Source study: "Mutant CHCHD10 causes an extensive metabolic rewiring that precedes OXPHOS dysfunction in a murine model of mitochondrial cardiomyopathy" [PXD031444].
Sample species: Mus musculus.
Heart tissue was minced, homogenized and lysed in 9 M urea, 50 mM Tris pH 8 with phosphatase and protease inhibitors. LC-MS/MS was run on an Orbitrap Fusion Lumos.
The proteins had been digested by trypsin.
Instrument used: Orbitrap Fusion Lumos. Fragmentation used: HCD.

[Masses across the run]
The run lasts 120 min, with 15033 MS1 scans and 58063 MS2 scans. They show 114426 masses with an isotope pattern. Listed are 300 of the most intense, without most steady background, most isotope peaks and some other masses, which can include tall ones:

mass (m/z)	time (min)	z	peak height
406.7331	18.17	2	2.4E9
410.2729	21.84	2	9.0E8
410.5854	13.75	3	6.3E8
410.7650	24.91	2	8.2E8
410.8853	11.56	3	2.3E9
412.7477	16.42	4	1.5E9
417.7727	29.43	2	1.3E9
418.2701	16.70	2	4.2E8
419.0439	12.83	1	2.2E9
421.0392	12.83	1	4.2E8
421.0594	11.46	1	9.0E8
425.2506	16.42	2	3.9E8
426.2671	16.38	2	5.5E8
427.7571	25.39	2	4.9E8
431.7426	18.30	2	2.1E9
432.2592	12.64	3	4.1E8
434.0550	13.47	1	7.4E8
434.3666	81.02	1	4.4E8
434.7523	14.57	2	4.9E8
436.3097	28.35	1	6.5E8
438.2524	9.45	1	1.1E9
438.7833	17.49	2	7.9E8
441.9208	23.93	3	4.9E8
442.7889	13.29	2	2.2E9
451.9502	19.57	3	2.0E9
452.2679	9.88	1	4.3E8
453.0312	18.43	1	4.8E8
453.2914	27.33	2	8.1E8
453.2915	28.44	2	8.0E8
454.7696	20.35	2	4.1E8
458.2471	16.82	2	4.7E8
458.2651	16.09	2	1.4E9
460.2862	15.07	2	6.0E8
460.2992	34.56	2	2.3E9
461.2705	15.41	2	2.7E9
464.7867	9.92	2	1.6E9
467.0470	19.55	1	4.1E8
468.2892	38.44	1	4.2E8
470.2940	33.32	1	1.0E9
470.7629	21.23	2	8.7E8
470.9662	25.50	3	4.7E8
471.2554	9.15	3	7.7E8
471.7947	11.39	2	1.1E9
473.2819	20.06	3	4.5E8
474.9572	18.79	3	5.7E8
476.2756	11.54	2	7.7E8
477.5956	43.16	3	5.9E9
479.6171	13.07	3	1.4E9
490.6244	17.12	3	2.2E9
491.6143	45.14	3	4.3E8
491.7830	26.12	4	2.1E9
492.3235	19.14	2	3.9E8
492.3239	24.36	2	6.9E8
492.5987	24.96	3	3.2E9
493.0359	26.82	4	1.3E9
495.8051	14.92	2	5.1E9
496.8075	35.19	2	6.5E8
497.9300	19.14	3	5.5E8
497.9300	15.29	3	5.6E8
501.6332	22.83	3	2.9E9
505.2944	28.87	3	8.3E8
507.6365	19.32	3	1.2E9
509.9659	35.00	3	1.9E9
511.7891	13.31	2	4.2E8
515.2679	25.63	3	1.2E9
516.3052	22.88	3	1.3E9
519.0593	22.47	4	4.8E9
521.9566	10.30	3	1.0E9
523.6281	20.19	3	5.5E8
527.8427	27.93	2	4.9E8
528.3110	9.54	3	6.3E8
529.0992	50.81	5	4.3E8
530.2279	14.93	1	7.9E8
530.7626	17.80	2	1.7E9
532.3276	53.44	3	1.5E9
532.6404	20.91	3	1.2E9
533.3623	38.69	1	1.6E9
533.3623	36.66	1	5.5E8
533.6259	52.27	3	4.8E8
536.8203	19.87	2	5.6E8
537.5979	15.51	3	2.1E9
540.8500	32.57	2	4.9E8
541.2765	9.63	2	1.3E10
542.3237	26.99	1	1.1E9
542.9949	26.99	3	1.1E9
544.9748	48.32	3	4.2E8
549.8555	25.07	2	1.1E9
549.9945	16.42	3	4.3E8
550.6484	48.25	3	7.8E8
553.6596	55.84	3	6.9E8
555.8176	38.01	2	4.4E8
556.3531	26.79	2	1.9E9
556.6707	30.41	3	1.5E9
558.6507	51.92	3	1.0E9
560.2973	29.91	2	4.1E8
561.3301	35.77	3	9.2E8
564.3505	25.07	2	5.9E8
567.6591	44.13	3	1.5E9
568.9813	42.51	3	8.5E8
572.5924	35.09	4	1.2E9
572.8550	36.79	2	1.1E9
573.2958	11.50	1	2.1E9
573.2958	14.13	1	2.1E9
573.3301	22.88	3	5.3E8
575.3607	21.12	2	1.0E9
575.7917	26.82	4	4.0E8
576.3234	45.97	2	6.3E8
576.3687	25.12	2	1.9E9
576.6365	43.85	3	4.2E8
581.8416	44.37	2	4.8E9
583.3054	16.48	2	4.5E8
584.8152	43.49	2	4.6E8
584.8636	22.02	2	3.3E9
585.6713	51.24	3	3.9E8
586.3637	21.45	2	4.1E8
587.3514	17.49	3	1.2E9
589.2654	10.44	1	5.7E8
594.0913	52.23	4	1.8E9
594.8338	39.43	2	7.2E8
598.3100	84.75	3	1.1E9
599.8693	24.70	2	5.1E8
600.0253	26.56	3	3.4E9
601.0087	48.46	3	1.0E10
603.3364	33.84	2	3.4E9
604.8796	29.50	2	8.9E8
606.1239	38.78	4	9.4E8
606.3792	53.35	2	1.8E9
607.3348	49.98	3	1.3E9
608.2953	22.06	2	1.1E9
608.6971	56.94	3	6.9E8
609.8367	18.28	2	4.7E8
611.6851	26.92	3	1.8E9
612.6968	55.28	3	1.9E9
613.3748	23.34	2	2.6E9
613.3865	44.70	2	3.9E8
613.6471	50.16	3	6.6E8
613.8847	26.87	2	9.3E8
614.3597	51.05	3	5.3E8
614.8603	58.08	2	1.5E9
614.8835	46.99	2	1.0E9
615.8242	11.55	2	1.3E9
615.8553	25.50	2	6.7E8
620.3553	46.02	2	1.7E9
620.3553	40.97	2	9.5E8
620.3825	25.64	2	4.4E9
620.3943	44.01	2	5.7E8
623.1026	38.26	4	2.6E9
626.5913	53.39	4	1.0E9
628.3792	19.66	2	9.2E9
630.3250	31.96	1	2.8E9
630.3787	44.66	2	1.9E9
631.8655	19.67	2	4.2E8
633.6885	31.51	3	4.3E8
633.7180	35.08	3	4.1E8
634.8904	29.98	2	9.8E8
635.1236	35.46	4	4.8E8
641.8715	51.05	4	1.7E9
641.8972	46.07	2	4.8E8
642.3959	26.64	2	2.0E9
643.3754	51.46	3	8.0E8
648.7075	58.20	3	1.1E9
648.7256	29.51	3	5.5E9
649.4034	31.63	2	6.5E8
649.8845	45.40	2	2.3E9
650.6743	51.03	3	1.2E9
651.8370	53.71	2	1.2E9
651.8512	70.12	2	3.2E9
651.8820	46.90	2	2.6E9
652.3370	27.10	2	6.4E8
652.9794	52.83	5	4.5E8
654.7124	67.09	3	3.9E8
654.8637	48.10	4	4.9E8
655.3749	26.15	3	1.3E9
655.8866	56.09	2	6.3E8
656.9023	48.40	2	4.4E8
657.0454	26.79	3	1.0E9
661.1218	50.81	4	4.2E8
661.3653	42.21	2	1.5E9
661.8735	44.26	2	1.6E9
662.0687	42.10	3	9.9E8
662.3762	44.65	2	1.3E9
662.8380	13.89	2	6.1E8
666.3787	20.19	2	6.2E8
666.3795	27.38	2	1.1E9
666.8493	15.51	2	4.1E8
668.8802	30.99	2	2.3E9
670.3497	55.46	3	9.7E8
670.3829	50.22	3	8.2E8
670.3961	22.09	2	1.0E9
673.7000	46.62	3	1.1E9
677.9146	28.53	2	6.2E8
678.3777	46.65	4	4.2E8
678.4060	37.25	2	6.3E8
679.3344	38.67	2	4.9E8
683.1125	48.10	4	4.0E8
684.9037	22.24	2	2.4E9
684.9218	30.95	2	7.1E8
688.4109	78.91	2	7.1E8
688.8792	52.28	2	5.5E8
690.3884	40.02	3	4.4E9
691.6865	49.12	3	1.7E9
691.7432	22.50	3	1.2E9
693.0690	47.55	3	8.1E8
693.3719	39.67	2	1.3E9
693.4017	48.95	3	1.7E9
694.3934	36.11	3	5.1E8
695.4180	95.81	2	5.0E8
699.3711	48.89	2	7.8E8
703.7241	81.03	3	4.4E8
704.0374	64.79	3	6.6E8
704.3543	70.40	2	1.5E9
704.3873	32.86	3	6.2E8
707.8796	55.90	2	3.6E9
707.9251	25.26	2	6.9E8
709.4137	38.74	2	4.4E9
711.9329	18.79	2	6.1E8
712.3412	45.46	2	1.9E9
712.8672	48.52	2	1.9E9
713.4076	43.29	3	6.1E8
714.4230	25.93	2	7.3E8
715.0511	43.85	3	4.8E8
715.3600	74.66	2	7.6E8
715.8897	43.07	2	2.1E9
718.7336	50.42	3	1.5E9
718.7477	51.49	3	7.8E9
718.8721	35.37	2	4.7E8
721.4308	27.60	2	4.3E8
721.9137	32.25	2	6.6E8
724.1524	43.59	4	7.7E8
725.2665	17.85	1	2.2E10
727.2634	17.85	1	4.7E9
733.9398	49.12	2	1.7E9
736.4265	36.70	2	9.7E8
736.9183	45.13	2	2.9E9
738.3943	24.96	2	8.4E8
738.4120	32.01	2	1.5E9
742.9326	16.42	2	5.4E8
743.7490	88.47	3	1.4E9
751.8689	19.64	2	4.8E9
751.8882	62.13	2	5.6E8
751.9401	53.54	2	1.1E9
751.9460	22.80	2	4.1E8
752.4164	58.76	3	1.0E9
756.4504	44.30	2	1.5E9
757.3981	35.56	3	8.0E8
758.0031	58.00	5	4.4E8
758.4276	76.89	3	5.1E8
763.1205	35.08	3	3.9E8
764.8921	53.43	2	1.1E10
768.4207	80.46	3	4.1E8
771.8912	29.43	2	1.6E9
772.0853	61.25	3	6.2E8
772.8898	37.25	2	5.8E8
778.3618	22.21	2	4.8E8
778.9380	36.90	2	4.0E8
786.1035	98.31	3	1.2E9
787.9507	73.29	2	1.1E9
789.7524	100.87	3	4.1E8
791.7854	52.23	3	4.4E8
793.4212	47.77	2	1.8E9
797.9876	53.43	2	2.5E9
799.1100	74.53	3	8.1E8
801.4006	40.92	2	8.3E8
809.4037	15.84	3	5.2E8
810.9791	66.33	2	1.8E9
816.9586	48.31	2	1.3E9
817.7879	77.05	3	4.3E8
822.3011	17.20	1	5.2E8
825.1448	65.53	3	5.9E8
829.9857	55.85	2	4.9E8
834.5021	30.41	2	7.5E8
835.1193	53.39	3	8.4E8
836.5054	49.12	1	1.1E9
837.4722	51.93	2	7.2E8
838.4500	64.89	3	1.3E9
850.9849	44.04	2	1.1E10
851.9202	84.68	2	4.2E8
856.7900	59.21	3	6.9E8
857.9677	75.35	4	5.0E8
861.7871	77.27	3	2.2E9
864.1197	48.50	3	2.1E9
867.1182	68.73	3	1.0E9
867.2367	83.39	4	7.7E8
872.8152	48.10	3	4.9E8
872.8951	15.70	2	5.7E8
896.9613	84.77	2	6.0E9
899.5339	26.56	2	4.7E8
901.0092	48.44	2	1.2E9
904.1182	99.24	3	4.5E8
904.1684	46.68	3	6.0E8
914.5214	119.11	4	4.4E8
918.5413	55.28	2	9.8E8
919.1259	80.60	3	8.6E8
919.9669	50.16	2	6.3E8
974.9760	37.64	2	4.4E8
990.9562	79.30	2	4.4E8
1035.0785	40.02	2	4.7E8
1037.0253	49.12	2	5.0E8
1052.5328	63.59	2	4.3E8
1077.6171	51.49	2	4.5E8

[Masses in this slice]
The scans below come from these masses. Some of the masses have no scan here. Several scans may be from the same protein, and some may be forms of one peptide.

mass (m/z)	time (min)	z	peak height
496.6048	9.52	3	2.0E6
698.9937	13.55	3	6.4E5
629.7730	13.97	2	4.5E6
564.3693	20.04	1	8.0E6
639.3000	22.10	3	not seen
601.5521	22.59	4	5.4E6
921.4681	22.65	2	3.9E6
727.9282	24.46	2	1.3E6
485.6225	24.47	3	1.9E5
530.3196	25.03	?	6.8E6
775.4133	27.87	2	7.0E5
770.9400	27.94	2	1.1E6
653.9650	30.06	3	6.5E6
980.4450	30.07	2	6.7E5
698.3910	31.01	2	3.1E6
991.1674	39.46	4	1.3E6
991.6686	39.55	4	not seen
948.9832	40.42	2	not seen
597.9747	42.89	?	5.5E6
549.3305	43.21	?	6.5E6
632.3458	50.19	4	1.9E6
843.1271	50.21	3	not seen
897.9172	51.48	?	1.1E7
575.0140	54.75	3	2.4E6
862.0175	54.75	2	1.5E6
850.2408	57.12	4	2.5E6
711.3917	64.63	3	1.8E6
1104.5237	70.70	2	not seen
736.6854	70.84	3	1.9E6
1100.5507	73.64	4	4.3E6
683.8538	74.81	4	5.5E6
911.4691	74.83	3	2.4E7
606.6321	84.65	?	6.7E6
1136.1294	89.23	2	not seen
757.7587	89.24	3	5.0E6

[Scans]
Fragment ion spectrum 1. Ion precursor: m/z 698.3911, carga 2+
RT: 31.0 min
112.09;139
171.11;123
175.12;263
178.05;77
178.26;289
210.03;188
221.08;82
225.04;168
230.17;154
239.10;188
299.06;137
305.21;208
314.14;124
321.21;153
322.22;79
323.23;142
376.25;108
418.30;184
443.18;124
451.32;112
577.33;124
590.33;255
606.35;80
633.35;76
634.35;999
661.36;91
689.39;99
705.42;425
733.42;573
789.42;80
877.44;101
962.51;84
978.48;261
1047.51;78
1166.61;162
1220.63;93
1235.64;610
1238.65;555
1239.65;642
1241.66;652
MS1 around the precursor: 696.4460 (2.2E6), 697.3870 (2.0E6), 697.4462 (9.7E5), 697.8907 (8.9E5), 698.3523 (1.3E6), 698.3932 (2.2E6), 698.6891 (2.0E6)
Matched peaks:
112.09,immonium R-NH3
175.12,y1
305.21,cleaved tag
418.30,b1
590.33,y5
689.39,parent-H2O^2
877.44,y8
962.51,b7-H2O
978.48,y9
Top hit: [TMTpro]-LTASESSLQR [90%]
From: Early endosome antigen 1 (Eea1, Q8BL66)

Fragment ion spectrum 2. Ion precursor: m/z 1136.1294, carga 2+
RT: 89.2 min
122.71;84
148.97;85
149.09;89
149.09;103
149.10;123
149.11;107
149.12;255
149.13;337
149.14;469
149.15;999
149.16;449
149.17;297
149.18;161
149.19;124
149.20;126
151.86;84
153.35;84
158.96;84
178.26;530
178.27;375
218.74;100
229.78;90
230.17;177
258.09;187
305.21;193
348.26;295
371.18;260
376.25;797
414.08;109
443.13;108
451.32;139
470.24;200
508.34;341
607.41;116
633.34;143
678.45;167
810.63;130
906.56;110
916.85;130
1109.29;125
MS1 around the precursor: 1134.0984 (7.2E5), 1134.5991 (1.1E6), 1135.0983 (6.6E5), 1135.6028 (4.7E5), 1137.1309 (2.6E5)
Matched peaks:
305.21,cleaved tag
348.26,a1
371.18,internal PC[Carbamidomethyl]I
376.25,b1
451.32,y1
470.24,internal PC[Carbamidomethyl]IV
508.34,y2
607.41,y3
633.34,b3
678.45,y4
906.56,y6
Top hit: [TMTpro]-APC[Carbamidomethyl]IVYIDEIDAVGK[TMTpro] [99%]
From: Mitochondrial inner membrane m-AAA protease component paraplegin (Spg7, Q3ULF4)

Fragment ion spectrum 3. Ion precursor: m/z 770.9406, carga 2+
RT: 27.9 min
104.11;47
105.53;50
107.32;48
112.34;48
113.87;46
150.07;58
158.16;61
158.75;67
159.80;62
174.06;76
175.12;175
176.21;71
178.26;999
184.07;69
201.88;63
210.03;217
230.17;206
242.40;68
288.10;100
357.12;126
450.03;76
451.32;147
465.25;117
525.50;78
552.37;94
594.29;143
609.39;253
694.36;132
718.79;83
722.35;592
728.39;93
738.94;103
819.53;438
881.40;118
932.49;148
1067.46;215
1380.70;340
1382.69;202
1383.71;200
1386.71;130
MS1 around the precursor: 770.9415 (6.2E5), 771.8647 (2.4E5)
Matched peaks:
451.32,y1
465.25,b1
552.37,y2
594.29,b2
609.39,y3
694.36,a3
722.35,b3
819.53,y5
932.49,b5
Top hit: [TMTpro]-C[Carbamidomethyl]Q[Deamidated]QPIGTK[TMTpro] [98%]
From: Four and a half LIM domains protein 2 (Fhl2, O70433)

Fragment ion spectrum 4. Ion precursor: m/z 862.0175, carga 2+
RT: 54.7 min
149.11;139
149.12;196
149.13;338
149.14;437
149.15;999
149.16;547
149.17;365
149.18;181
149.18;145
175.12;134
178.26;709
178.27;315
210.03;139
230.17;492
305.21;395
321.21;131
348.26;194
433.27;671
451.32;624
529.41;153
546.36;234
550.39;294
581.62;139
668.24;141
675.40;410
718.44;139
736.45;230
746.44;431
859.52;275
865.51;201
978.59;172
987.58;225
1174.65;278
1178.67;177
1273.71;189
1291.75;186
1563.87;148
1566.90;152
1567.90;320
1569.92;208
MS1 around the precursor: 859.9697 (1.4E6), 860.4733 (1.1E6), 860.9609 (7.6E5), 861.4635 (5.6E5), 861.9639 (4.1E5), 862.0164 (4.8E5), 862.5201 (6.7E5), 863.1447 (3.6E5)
Matched peaks:
305.21,cleaved tag
433.27,b1
451.32,y1
546.36,b2
550.39,y2
675.40,b3
718.44,y4-H2O
736.45,y4
746.44,b4
859.52,b5
987.58,b6
Top hit: [TMTpro]-QIEALQGEVK[TMTpro] [99%]
From: Early endosome antigen 1 (Eea1, Q8BL66)

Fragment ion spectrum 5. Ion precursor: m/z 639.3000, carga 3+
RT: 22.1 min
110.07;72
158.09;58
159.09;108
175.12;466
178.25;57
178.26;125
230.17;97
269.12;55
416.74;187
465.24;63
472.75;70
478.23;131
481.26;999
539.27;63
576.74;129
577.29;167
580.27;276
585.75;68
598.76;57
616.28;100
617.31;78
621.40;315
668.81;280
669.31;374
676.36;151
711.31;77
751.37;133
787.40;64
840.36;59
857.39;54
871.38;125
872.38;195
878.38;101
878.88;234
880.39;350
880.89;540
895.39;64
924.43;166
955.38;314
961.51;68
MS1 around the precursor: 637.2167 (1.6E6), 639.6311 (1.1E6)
Matched peaks:
158.09,y1-NH3
175.12,y1
416.74,y7^2
465.24,b1
478.23,y4
481.26,y8^2
577.29,y5
580.27,b2
668.81,y11^2
669.31,y11^2 13C
676.36,y6
711.31,b3
840.36,b4
955.38,b5
961.51,y8
Top hit: [TMTpro]-C[Carbamidomethyl]DMEDERVVSSER [99%]
From: Ras-related protein Rab-3A (Rab3a, P63011)

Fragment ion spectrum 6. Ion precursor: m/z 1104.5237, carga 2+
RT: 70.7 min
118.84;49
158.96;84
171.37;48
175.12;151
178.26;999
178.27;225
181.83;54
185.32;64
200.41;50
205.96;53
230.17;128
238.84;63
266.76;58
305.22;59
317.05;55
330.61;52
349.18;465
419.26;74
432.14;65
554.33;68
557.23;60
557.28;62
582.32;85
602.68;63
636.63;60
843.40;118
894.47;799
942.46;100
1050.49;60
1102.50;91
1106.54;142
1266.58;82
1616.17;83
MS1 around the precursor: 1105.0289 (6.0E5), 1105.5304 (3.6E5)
Matched peaks:
175.12,y1
305.22,cleaved tag
349.18,y3
419.26,b2
554.33,a3
582.32,b3
843.40,b5
894.47,y8
942.46,b6
1102.50,b7
1106.54,y10
1266.58,y11
Top hit: [TMTpro]-GGYTC[Carbamidomethyl]VC[Carbamidomethyl]PDGFLLDSSR [99%]
From: Latent-transforming growth factor beta-binding protein 4 (Ltbp4, Q8K4G1)

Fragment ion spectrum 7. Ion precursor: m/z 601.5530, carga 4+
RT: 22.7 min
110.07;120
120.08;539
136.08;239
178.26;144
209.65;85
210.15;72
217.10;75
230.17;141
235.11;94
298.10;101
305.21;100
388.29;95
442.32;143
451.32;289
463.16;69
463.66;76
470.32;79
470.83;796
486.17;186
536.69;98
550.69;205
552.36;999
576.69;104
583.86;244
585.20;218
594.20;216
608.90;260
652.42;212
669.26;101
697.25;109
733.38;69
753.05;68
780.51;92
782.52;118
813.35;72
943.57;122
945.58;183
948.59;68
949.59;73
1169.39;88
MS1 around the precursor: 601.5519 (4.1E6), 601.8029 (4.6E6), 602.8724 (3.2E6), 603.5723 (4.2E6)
Matched peaks:
110.07,immonium H
120.08,immonium F
136.08,immonium Y
235.11,a2
298.10,internal C[Carbamidomethyl]H
305.21,cleaved tag
442.32,y2^2
451.32,y1
470.83,y3^2
486.17,b7^2
550.69,b8^2
552.36,y4^2
585.20,b9-H2O^2
594.20,b9^2
608.90,y5^2
652.42,y6^2
669.26,a5
697.25,b5
1169.39,b9-H2O
Top hit: FDC[Carbamidomethyl]HHC[Carbamidomethyl]NESLYGK[TMTpro]K[TMTpro] [99%]
From: Four and a half LIM domains protein 2 (Fhl2, O70433)

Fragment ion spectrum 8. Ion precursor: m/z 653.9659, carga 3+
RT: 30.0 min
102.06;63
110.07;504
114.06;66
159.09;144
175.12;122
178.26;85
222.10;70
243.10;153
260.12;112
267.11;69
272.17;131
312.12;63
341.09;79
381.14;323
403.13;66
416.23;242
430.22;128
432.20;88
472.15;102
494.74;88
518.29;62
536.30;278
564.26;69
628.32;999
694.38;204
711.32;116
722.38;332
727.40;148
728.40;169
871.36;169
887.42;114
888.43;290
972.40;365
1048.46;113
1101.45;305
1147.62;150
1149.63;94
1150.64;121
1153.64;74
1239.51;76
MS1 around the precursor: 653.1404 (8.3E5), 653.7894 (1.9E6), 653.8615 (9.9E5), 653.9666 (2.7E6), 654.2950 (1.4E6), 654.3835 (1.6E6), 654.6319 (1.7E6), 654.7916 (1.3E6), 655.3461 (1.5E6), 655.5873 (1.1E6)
Matched peaks:
102.06,immonium E
110.07,immonium H
159.09,immonium W
175.12,y1
430.22,b5^2
494.74,b6^2
518.29,b3-H2O
536.30,b3
564.26,y4
694.38,a4
711.32,y5
722.38,b4
871.36,y6
972.40,y7
1101.45,y8
Top hit: [TMTpro]-GSSWHETC[Carbamidomethyl]FTC[Carbamidomethyl]QR [99%]
From: Four and a half LIM domains protein 2 (Fhl2, O70433)

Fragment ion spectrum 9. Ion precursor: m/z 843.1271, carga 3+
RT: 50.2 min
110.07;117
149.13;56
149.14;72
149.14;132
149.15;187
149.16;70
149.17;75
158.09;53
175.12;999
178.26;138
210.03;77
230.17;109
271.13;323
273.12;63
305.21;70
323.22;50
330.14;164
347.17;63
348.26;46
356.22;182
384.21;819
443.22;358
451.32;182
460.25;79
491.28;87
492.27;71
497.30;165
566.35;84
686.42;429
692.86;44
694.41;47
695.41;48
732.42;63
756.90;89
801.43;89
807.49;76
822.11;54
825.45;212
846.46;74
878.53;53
Matched peaks:
110.07,immonium H
305.21,cleaved tag
348.26,a1
451.32,y1
491.28,b2
492.27,b6^2
566.35,y2
694.41,y3
695.41,y3 13C
732.42,b4
807.49,y4
846.46,b5
878.53,y5
Top hit: [TMTpro]-ADLQNHLDTAQHALQDK[TMTpro] with an M+1 precursor [90%]
From: Early endosome antigen 1 (Eea1, Q8BL66)

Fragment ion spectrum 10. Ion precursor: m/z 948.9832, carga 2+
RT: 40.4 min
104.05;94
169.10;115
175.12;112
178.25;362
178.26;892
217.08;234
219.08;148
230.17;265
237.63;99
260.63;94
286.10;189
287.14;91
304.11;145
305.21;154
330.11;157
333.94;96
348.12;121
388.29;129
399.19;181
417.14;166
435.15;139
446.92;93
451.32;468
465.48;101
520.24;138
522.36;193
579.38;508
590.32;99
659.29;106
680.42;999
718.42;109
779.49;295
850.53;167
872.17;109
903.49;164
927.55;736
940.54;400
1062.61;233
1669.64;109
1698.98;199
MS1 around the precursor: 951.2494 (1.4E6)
Matched peaks:
104.05,immonium M
169.10,internal PA
217.08,internal SE
219.08,b2
286.10,internal SES-H2O
304.11,internal SES
305.21,cleaved tag
330.11,b3-H2O
348.12,b3
417.14,b4-H2O
435.15,b4
451.32,y1
522.36,y2
579.38,y3
680.42,y4
779.49,y5
850.53,y6
1062.61,y8
Top hit: MSESLDTADPAVTGAK[TMTpro] [99%]
From: Ras-related protein Rab-3A (Rab3a, P63011)

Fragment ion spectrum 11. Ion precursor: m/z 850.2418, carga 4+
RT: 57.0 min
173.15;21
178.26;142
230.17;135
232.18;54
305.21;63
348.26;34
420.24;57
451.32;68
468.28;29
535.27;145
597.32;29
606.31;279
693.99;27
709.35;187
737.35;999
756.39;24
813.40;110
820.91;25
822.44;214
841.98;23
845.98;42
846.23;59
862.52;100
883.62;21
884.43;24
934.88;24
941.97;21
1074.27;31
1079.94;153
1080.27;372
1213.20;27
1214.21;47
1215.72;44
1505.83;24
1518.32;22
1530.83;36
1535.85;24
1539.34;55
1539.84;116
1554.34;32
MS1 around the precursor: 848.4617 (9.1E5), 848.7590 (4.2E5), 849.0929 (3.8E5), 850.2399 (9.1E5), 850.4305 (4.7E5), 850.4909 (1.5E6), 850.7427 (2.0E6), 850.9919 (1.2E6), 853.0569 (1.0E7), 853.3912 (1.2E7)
Matched peaks: none
Top hit: no confident match

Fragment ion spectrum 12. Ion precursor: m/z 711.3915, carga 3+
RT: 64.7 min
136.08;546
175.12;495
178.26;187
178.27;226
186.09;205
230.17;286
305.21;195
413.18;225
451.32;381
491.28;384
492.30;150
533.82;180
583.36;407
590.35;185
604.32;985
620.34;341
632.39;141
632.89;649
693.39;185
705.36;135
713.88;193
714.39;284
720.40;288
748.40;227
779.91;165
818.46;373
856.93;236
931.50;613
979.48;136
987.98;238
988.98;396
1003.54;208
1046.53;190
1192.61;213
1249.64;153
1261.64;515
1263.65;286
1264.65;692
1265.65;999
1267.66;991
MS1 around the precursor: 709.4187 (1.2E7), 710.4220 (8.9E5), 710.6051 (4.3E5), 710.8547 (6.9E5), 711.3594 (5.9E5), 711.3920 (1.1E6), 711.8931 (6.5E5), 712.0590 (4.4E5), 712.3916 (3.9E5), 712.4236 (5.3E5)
Matched peaks:
175.12,y1
305.21,cleaved tag
491.28,b2
590.35,b3
818.46,b5
1003.54,b7
1263.65,b9
Top hit: [TMTpro]-ADVLDNALM[Oxidation]RPGRLDR [90%]
From: Mitochondrial inner membrane m-AAA protease component paraplegin (Spg7, Q3ULF4)

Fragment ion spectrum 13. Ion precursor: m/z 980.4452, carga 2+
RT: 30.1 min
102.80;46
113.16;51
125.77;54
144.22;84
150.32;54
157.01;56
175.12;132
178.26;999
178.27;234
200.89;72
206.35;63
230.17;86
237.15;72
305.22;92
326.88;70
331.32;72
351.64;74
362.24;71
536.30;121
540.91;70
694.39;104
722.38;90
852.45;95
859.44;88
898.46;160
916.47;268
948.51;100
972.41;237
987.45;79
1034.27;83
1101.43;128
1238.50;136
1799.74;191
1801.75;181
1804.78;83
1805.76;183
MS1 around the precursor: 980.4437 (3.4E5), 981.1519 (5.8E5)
The same neutral mass as scan 8, in a different charge state and at about the same time. Shared peaks include scan 8's b3, b4, y1, y7 and y8.
Matched peaks:
175.12,y1
305.22,cleaved tag
362.24,b1
536.30,b3
694.39,a4
722.38,b4
859.44,b5
972.41,y7
1101.43,y8
1238.50,y9
Top hit: [TMTpro]-GSSWHETC[Carbamidomethyl]FTC[Carbamidomethyl]QR [99%]
From: Four and a half LIM domains protein 2 (Fhl2, O70433)

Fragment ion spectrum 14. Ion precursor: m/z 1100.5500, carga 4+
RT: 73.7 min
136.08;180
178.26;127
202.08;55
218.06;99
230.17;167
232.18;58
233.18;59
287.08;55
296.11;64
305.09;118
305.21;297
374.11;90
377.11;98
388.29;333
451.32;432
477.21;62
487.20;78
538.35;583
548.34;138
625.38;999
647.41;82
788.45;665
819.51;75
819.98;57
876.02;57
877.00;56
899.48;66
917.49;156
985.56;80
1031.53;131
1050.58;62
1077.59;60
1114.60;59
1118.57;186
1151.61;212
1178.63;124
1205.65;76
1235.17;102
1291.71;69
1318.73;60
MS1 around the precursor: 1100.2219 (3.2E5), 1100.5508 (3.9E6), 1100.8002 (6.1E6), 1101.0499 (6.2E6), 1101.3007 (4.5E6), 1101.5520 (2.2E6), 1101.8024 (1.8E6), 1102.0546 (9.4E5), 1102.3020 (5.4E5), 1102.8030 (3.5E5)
Matched peaks:
136.08,immonium Y
202.08,internal SN
218.06,b2
287.08,b3-H2O
305.09,b3
305.21,cleaved tag
374.11,b4-H2O
377.11,internal C[Carbamidomethyl]TD
451.32,y1
487.20,b5-H2O
538.35,y2
548.34,internal DK[TMTpro]
625.38,y3
647.41,internal VDK[TMTpro]
788.45,y4
819.51,internal PFAAK[TMTpro]
899.48,y5-H2O
917.49,y5
985.56,b13^2
1031.53,y6
1114.60,b15^2
1118.57,y7
1151.61,b8
1178.63,b16^2
1235.17,b17^2
1291.71,b18^2
Top hit: C[Carbamidomethyl]GSSLVDK[TMTpro]PFAAK[TMTpro]EEQLLC[Carbamidomethyl]TDC[Carbamidomethyl]YSNEYSSK[TMTpro] [99%]
From: Four and a half LIM domains protein 2 (Fhl2, O70433)

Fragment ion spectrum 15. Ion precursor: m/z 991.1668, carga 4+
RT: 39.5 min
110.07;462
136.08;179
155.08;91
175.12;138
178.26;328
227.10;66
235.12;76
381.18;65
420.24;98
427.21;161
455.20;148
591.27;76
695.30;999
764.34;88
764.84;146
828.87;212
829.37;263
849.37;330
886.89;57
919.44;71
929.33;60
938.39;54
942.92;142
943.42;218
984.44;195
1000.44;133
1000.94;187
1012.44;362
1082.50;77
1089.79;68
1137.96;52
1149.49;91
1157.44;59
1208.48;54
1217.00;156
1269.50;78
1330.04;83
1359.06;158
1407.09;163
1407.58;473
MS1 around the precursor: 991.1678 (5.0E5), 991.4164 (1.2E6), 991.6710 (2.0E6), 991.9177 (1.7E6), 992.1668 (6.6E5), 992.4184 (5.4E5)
Matched peaks:
110.07,immonium H
136.08,immonium Y
155.08,internal PG
175.12,y1
227.10,internal PE
235.12,internal HP
381.18,internal PGPE
420.24,b1
455.20,internal PGYH
591.27,y5
695.30,b3
764.34,y13^2
764.84,y13^2 13C
828.87,y14^2
829.37,y14^2 13C
849.37,b5
919.44,y9
938.39,y25^3
942.92,y16^2
943.42,y16^2 13C
984.44,a6
1000.44,y17^2
1000.94,y17^2 13C
1012.44,b6
1082.50,y10
1089.79,y29^3
1137.96,y19^2
1149.49,b7
1208.48,y21-NH3^2
1217.00,y21^2
1330.04,y23^2
1407.09,y25^2
1407.58,y25^2 13C
Top hit: [TMTpro]-DC[Carbamidomethyl]DPGYHPGPEGTC[Carbamidomethyl]DDIDEC[Carbamidomethyl]REYGSAIC[Carbamidomethyl]GAQR [99%]
From: Latent-transforming growth factor beta-binding protein 4 (Ltbp4, Q8K4G1)

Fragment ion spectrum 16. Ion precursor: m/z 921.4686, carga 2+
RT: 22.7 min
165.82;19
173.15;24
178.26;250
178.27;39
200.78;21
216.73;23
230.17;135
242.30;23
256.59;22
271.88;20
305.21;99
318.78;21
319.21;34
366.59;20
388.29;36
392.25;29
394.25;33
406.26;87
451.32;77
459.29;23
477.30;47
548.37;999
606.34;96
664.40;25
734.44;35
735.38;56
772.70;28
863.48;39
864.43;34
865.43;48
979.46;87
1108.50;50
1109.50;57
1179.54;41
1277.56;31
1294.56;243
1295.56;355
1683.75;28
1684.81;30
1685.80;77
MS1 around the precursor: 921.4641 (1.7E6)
Matched peaks:
305.21,cleaved tag
406.26,b1
451.32,y1
459.29,b2-H2O
477.30,b2
548.37,y2
606.34,b3
734.44,y4
735.38,b4
863.48,y5
864.43,b5
979.46,b6
1108.50,b7
1109.50,b7 13C
1179.54,b8
1294.56,b9
1295.56,b9 13C
Top hit: [TMTpro]-TAEEEDEADPK[TMTpro] [99%]
From: Ptms protein (Ptms, Q66JR8)

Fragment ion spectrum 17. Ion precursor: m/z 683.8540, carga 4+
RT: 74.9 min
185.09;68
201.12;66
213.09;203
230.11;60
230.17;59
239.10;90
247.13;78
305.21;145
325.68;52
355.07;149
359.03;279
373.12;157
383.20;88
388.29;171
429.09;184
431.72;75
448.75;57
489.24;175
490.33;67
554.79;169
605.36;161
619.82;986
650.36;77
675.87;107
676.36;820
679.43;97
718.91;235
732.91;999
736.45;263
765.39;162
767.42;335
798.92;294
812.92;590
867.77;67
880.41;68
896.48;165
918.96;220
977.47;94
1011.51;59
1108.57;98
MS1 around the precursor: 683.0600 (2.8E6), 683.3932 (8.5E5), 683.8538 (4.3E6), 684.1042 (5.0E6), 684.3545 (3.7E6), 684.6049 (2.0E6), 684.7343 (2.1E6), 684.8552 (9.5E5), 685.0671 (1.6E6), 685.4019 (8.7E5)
Matched peaks:
185.09,internal PD-CO
213.09,internal PD
247.13,y2
305.21,cleaved tag
373.12,internal C[Carbamidomethyl]PD
448.75,y5^2
490.33,internal GK[TMTpro]
554.79,y7^2
605.36,internal GK[TMTpro]D
619.82,b8^2
650.36,internal C[Carbamidomethyl]GK[TMTpro]
676.36,b9^2
679.43,y3
732.91,b10^2
736.45,y4
765.39,internal DC[Carbamidomethyl]GK[TMTpro]
812.92,b11^2
867.77,b17^3
896.48,y5
918.96,b13^2
977.47,internal PDC[Carbamidomethyl]GK[TMTpro]D
1011.51,y6
1108.57,y7
Top hit: [TMTpro]-GFLTERDDILC[Carbamidomethyl]PDC[Carbamidomethyl]GK[TMTpro]DI [99%]
From: Four and a half LIM domains protein 2 (Fhl2, O70433)

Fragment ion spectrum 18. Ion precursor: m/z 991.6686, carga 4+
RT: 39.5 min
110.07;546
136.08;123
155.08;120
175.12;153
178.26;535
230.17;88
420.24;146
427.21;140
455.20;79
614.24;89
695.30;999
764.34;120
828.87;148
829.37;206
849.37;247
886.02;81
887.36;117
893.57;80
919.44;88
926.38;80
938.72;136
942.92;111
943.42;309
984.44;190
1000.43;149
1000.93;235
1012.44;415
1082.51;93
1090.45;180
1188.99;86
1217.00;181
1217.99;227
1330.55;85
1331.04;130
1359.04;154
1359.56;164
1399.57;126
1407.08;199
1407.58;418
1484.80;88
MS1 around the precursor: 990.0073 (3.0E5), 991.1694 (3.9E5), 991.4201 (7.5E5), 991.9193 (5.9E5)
Matched peaks:
110.07,immonium H
136.08,immonium Y
155.08,internal PG
175.12,y1
420.24,b1
455.20,internal PGYH
695.30,b3
764.34,y13^2
828.87,y14^2
829.37,y14^2 13C
849.37,b5
919.44,y9
942.92,y16^2
943.42,y16^2 13C
984.44,a6
1000.43,y17^2
1000.93,y17^2 13C
1012.44,b6
1082.51,y10
1217.00,y21^2
1217.99,b19^2
1407.08,y25^2
1407.58,y25^2 13C
Top hit: [TMTpro]-DC[Carbamidomethyl]DPGYHPGPEGTC[Carbamidomethyl]DDIDEC[Carbamidomethyl]REYGSAIC[Carbamidomethyl]GAQR with an M+2 precursor [90%]
From: Latent-transforming growth factor beta-binding protein 4 (Ltbp4, Q8K4G1)

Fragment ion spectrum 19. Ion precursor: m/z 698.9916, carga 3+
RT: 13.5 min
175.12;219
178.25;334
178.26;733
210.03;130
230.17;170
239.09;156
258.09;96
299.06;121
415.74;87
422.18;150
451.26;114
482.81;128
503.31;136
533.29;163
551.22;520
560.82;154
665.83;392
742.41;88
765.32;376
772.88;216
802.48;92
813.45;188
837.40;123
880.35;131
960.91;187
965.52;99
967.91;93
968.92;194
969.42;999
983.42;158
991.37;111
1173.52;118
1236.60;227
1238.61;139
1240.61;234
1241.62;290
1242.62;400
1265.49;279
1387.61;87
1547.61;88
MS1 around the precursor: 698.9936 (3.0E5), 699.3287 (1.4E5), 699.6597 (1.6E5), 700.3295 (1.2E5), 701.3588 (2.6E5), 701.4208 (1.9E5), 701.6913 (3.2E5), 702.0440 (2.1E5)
Matched peaks:
175.12,y1
415.74,b6^2
422.18,y3
551.22,y4
665.83,b10^2
742.41,b5-NH3
765.32,y6
772.88,b12^2
813.45,b6-NH3
837.40,b13^2
880.35,y7
991.37,y8-NH3
1265.49,y10
1547.61,y14
Top hit: [TMTpro]-SRGPGAPC[Carbamidomethyl]QDVDEC[Carbamidomethyl]SR [90%]
From: Latent-transforming growth factor beta-binding protein 4 (Ltbp4, Q8K4G1)

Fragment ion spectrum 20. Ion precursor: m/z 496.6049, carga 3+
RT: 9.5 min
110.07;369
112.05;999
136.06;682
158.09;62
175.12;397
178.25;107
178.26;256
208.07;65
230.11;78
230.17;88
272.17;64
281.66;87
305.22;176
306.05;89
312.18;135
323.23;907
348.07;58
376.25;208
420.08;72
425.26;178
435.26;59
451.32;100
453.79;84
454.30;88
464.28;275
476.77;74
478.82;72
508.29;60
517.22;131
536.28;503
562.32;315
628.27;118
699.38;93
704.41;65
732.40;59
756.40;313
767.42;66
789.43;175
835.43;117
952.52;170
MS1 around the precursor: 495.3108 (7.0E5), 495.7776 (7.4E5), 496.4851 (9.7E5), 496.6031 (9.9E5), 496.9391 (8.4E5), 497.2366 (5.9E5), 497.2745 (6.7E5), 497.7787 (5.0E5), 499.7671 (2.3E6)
Matched peaks:
110.07,immonium H
158.09,y1-NH3
175.12,y1
281.66,y4^2
305.22,cleaved tag
312.18,y2
376.25,b1
425.26,y3
476.77,y8^2
508.29,a2
536.28,b2
562.32,y4
699.38,y5
732.40,b4
756.40,y6
789.43,b5
952.52,y8
Top hit: [TMTpro]-AC[Carbamidomethyl]PVGHHLHR [99%]
From: Latent-transforming growth factor beta-binding protein 4 (Ltbp4, Q8K4G1)

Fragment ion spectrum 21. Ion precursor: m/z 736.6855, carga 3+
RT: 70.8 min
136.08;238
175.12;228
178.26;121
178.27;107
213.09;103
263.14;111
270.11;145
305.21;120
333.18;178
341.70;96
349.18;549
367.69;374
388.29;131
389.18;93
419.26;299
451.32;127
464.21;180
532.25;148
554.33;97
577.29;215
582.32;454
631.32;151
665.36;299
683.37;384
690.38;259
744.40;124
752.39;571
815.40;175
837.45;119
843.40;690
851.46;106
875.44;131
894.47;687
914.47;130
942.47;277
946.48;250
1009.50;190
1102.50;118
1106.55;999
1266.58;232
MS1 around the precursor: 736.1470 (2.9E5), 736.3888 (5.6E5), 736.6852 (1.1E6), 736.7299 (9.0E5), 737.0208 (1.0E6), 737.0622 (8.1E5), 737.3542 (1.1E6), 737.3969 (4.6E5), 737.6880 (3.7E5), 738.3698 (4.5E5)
The same neutral mass as scan 6, in a different charge state and at about the same time. Shared peaks include that scan's b5, b6, b7, y1, y3, y8, y10 and y11.
Matched peaks:
136.08,immonium Y
175.12,y1
213.09,internal PD
270.11,internal PDG
305.21,cleaved tag
349.18,y3
419.26,b2
464.21,y4
554.33,a3
577.29,y5
582.32,b3
665.36,b4-H2O
683.37,b4
690.38,y6
815.40,a5
837.45,y7
843.40,b5
894.47,y8
914.47,a6
942.47,b6
1009.50,y9
1102.50,b7
1106.55,y10
1266.58,y11
Top hit: [TMTpro]-GGYTC[Carbamidomethyl]VC[Carbamidomethyl]PDGFLLDSSR [99%]
From: Latent-transforming growth factor beta-binding protein 4 (Ltbp4, Q8K4G1)

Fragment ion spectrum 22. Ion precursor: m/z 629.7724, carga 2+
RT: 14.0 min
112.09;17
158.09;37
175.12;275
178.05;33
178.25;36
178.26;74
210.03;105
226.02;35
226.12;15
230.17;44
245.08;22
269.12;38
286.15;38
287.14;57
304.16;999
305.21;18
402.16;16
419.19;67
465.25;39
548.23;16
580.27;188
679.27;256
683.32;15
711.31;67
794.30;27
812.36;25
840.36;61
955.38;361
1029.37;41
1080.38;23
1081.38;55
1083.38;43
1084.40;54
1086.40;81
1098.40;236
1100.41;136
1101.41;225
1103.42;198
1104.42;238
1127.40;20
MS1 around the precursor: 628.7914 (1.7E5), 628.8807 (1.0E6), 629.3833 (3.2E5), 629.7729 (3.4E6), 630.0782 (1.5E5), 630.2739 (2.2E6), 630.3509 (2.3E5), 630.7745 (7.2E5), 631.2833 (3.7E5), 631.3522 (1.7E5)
Against scan 5, the neutral mass is about 657.35 Da lighter. Shared peaks include that scan's b1, b2, b3, b4, b5 and y1. Shifted by that mass: scan 5's y8 to 304.16 (y2 here).
Matched peaks:
112.09,immonium R-NH3
158.09,y1-NH3
175.12,y1
245.08,internal ED
286.15,y2-H2O
287.14,y2-NH3
304.16,y2
305.21,cleaved tag
402.16,y3-NH3
419.19,y3
465.25,b1
548.23,y4
580.27,b2
679.27,y5
683.32,a3
711.31,b3
794.30,y6
812.36,a4
840.36,b4
955.38,b5
Top hit: [TMTpro]-C[Carbamidomethyl]DMEDER [99%]
From: Ras-related protein Rab-3A (Rab3a, P63011) (or a close relative)

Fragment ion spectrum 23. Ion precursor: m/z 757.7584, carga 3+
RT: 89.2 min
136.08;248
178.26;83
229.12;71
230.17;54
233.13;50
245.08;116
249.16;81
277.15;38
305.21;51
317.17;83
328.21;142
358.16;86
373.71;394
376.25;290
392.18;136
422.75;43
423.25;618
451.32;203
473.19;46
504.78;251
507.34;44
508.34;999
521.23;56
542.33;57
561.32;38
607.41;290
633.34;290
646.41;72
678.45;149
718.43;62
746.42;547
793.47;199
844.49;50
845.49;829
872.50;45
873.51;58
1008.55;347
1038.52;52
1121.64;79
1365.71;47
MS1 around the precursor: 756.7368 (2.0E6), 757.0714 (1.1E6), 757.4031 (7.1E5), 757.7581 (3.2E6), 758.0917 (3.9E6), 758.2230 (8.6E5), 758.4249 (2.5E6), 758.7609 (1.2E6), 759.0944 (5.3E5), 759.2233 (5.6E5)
The same neutral mass as scan 2, at another charge and at about the same time. Shared peaks include scan 2's b1, b3, y1, y2, y3 and y4.
Matched peaks:
136.08,immonium Y
229.12,internal ID
245.08,internal DE
249.16,internal YI-CO
277.15,internal YI
305.21,cleaved tag
358.16,internal IDE
376.25,b1
392.18,internal YID
451.32,y1
473.19,internal DEID
508.34,y2
521.23,internal YIDE
607.41,y3
633.34,b3
678.45,y4
718.43,a4
746.42,b4
793.47,y5
845.49,b5
1008.55,b6
1121.64,b7
1365.71,b9
Top hit: [TMTpro]-APC[Carbamidomethyl]IVYIDEIDAVGK[TMTpro] [99%]
From: Mitochondrial inner membrane m-AAA protease component paraplegin (Spg7, Q3ULF4)

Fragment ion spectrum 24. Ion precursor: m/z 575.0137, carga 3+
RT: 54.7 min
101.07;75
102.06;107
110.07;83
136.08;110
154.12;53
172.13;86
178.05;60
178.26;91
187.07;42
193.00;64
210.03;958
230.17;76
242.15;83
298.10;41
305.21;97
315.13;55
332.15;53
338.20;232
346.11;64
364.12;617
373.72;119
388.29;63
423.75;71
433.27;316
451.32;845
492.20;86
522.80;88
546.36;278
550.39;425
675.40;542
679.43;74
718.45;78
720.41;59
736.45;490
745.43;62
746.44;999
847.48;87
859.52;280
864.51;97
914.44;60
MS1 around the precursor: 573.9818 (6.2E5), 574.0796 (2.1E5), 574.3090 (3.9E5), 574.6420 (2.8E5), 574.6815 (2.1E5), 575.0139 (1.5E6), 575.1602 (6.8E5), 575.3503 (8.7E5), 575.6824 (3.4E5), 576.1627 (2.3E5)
The same neutral mass as scan 4, at another charge and at about the same time. Recurring here: scan 4's b1, b2, b3, b4, b5, y1, y2 and y4.
Matched peaks:
101.07,immonium Q
102.06,immonium E
187.07,internal GE
242.15,internal LQ
305.21,cleaved tag
315.13,internal QGE
423.75,y5-H2O^2
433.27,b1
451.32,y1
546.36,b2
550.39,y2
675.40,b3
679.43,y3
718.45,y4-H2O
736.45,y4
746.44,b4
847.48,y5-NH3
859.52,b5
864.51,y5
Top hit: [TMTpro]-QIEALQGEVK[TMTpro] [99%]
From: Early endosome antigen 1 (Eea1, Q8BL66)

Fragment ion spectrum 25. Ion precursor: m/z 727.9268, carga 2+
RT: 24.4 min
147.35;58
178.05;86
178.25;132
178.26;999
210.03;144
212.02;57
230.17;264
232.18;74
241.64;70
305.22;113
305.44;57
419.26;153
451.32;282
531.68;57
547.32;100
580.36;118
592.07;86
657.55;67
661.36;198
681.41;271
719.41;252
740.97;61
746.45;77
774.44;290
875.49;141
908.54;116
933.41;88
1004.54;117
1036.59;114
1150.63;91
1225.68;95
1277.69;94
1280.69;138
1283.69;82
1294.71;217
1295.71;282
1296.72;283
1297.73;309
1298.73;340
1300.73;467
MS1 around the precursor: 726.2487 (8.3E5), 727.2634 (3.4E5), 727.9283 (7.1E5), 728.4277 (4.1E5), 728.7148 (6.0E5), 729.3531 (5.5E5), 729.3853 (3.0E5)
Matched peaks:
305.22,cleaved tag
419.26,b1
451.32,y1
547.32,b2
580.36,y2
661.36,b3
681.41,y3
719.41,parent-NH3^2
746.45,a4
774.44,b4
875.49,b5
908.54,y5
1004.54,b6
1036.59,y6
Top hit: [TMTpro]-NQNLTEK[TMTpro] [99%]
From: Early endosome antigen 1 (Eea1, Q8BL66)

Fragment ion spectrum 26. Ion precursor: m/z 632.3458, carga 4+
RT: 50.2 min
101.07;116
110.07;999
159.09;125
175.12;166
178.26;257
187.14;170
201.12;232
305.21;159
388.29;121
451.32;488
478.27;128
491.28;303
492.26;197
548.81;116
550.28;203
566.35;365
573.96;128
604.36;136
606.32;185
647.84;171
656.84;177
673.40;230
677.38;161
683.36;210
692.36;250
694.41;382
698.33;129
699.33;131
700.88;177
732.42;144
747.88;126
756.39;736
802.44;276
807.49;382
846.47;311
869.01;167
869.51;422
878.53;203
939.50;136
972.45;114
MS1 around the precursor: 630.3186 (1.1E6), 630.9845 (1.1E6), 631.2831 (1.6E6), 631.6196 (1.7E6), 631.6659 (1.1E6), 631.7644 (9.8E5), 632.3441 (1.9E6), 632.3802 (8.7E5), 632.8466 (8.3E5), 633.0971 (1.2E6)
Matched peaks:
101.07,immonium Q
110.07,immonium H
305.21,cleaved tag
451.32,y1
491.28,b2
492.26,b6^2
548.81,b7^2
550.28,b12^3
566.35,y2
573.96,b13^3
604.36,b3
606.32,b8^2
647.84,b9-H2O^2
656.84,b9^2
677.38,y3-NH3
683.36,b10-H2O^2
692.36,b10^2
694.41,y3
732.42,b4
747.88,b11-NH3^2
756.39,b11^2
807.49,y4
846.47,b5
878.53,y5
Top hit: [TMTpro]-ADLQNHLDTAQHALQDK[TMTpro] [99%]
From: Early endosome antigen 1 (Eea1, Q8BL66)

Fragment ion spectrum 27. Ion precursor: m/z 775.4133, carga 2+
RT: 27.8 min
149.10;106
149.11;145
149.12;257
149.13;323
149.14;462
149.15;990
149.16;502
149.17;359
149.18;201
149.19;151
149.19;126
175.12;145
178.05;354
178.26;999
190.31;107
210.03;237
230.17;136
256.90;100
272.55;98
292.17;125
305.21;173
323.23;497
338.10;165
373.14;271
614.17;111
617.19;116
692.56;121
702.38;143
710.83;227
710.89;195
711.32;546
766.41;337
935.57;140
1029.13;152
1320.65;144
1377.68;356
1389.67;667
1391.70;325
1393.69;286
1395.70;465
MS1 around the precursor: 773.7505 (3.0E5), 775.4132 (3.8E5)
Matched peaks: none
Top hit: not identified

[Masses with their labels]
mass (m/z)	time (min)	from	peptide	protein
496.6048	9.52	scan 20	[TMTpro]-AC[Carbamidomethyl]PVGHHLHR	Ltbp4
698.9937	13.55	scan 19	[TMTpro]-SRGPGAPC[Carbamidomethyl]QDVDEC[Carbamidomethyl]SR	Ltbp4
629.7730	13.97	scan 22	[TMTpro]-C[Carbamidomethyl]DMEDER	Rab3a (or a close relative)
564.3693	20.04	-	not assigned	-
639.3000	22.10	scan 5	[TMTpro]-C[Carbamidomethyl]DMEDERVVSSER	Rab3a
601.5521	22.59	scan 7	FDC[Carbamidomethyl]HHC[Carbamidomethyl]NESLYGK[TMTpro]K[TMTpro]	Fhl2
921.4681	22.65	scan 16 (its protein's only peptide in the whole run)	[TMTpro]-TAEEEDEADPK[TMTpro]	Ptms (rests on one peptide)
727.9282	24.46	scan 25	[TMTpro]-NQNLTEK[TMTpro]	Eea1
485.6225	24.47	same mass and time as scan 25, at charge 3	[TMTpro]-NQNLTEK[TMTpro]	Eea1
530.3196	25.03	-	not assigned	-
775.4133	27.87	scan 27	not assigned	-
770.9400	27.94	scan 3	[TMTpro]-C[Carbamidomethyl]Q[Deamidated]QPIGTK[TMTpro]	Fhl2
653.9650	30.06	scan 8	[TMTpro]-GSSWHETC[Carbamidomethyl]FTC[Carbamidomethyl]QR	Fhl2
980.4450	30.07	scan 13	[TMTpro]-GSSWHETC[Carbamidomethyl]FTC[Carbamidomethyl]QR	Fhl2
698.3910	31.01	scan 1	[TMTpro]-LTASESSLQR	Eea1
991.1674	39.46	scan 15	[TMTpro]-DC[Carbamidomethyl]DPGYHPGPEGTC[Carbamidomethyl]DDIDEC[Carbamidomethyl]REYGSAIC[Carbamidomethyl]GAQR	Ltbp4
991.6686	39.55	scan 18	[TMTpro]-DC[Carbamidomethyl]DPGYHPGPEGTC[Carbamidomethyl]DDIDEC[Carbamidomethyl]REYGSAIC[Carbamidomethyl]GAQR with an M+2 precursor	Ltbp4
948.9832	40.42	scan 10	MSESLDTADPAVTGAK[TMTpro]	Rab3a
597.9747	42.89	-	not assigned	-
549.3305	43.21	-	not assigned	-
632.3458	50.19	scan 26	[TMTpro]-ADLQNHLDTAQHALQDK[TMTpro]	Eea1
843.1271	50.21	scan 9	[TMTpro]-ADLQNHLDTAQHALQDK[TMTpro] with an M+1 precursor	Eea1
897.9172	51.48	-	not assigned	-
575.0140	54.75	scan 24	[TMTpro]-QIEALQGEVK[TMTpro]	Eea1
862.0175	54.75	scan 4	[TMTpro]-QIEALQGEVK[TMTpro]	Eea1
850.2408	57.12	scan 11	not assigned	-
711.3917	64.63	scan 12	[TMTpro]-ADVLDNALM[Oxidation]RPGRLDR	Spg7
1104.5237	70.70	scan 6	[TMTpro]-GGYTC[Carbamidomethyl]VC[Carbamidomethyl]PDGFLLDSSR	Ltbp4
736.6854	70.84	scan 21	[TMTpro]-GGYTC[Carbamidomethyl]VC[Carbamidomethyl]PDGFLLDSSR	Ltbp4
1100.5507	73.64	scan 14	C[Carbamidomethyl]GSSLVDK[TMTpro]PFAAK[TMTpro]EEQLLC[Carbamidomethyl]TDC[Carbamidomethyl]YSNEYSSK[TMTpro]	Fhl2
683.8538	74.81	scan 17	[TMTpro]-GFLTERDDILC[Carbamidomethyl]PDC[Carbamidomethyl]GK[TMTpro]DI	Fhl2
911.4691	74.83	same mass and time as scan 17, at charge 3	[TMTpro]-GFLTERDDILC[Carbamidomethyl]PDC[Carbamidomethyl]GK[TMTpro]DI	Fhl2
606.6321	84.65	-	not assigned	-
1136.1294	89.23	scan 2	[TMTpro]-APC[Carbamidomethyl]IVYIDEIDAVGK[TMTpro]	Spg7
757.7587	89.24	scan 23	[TMTpro]-APC[Carbamidomethyl]IVYIDEIDAVGK[TMTpro]	Spg7

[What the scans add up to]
- Scans 1, 4, 9, 24, 25 and 26: 4 peptides of Early endosome antigen 1 (Eea1, Q8BL66). These scans cover residues 304-310, 353-362, 663-679 and 974-983 of its 1411 residues.
- Scans 2, 12 and 23: 2 peptides of Mitochondrial inner membrane m-AAA protease component paraplegin (Spg7, Q3ULF4). These scans cover residues 401-415 and 458-473 of its 781 residues.
- Scans 3, 7, 8, 13, 14 and 17: 5 peptides of Four and a half LIM domains protein 2 (Fhl2, O70433). These scans cover residues 5-18, 71-100, 119-139 and 262-279 of its 279 residues.
- Scans 5, 10 and 22: 3 peptides of Ras-related protein Rab-3A (Rab3a, P63011). These scans cover residues 137-149 and 187-202 of its 220 residues. 1 of the peptides could also come from a close relative.
- Scans 6, 15, 18, 19, 20 and 21: 4 peptides of Latent-transforming growth factor beta-binding protein 4 (Ltbp4, Q8K4G1). These scans cover residues 376-392, 786-801, 863-872 and 1032-1063 of its 1666 residues.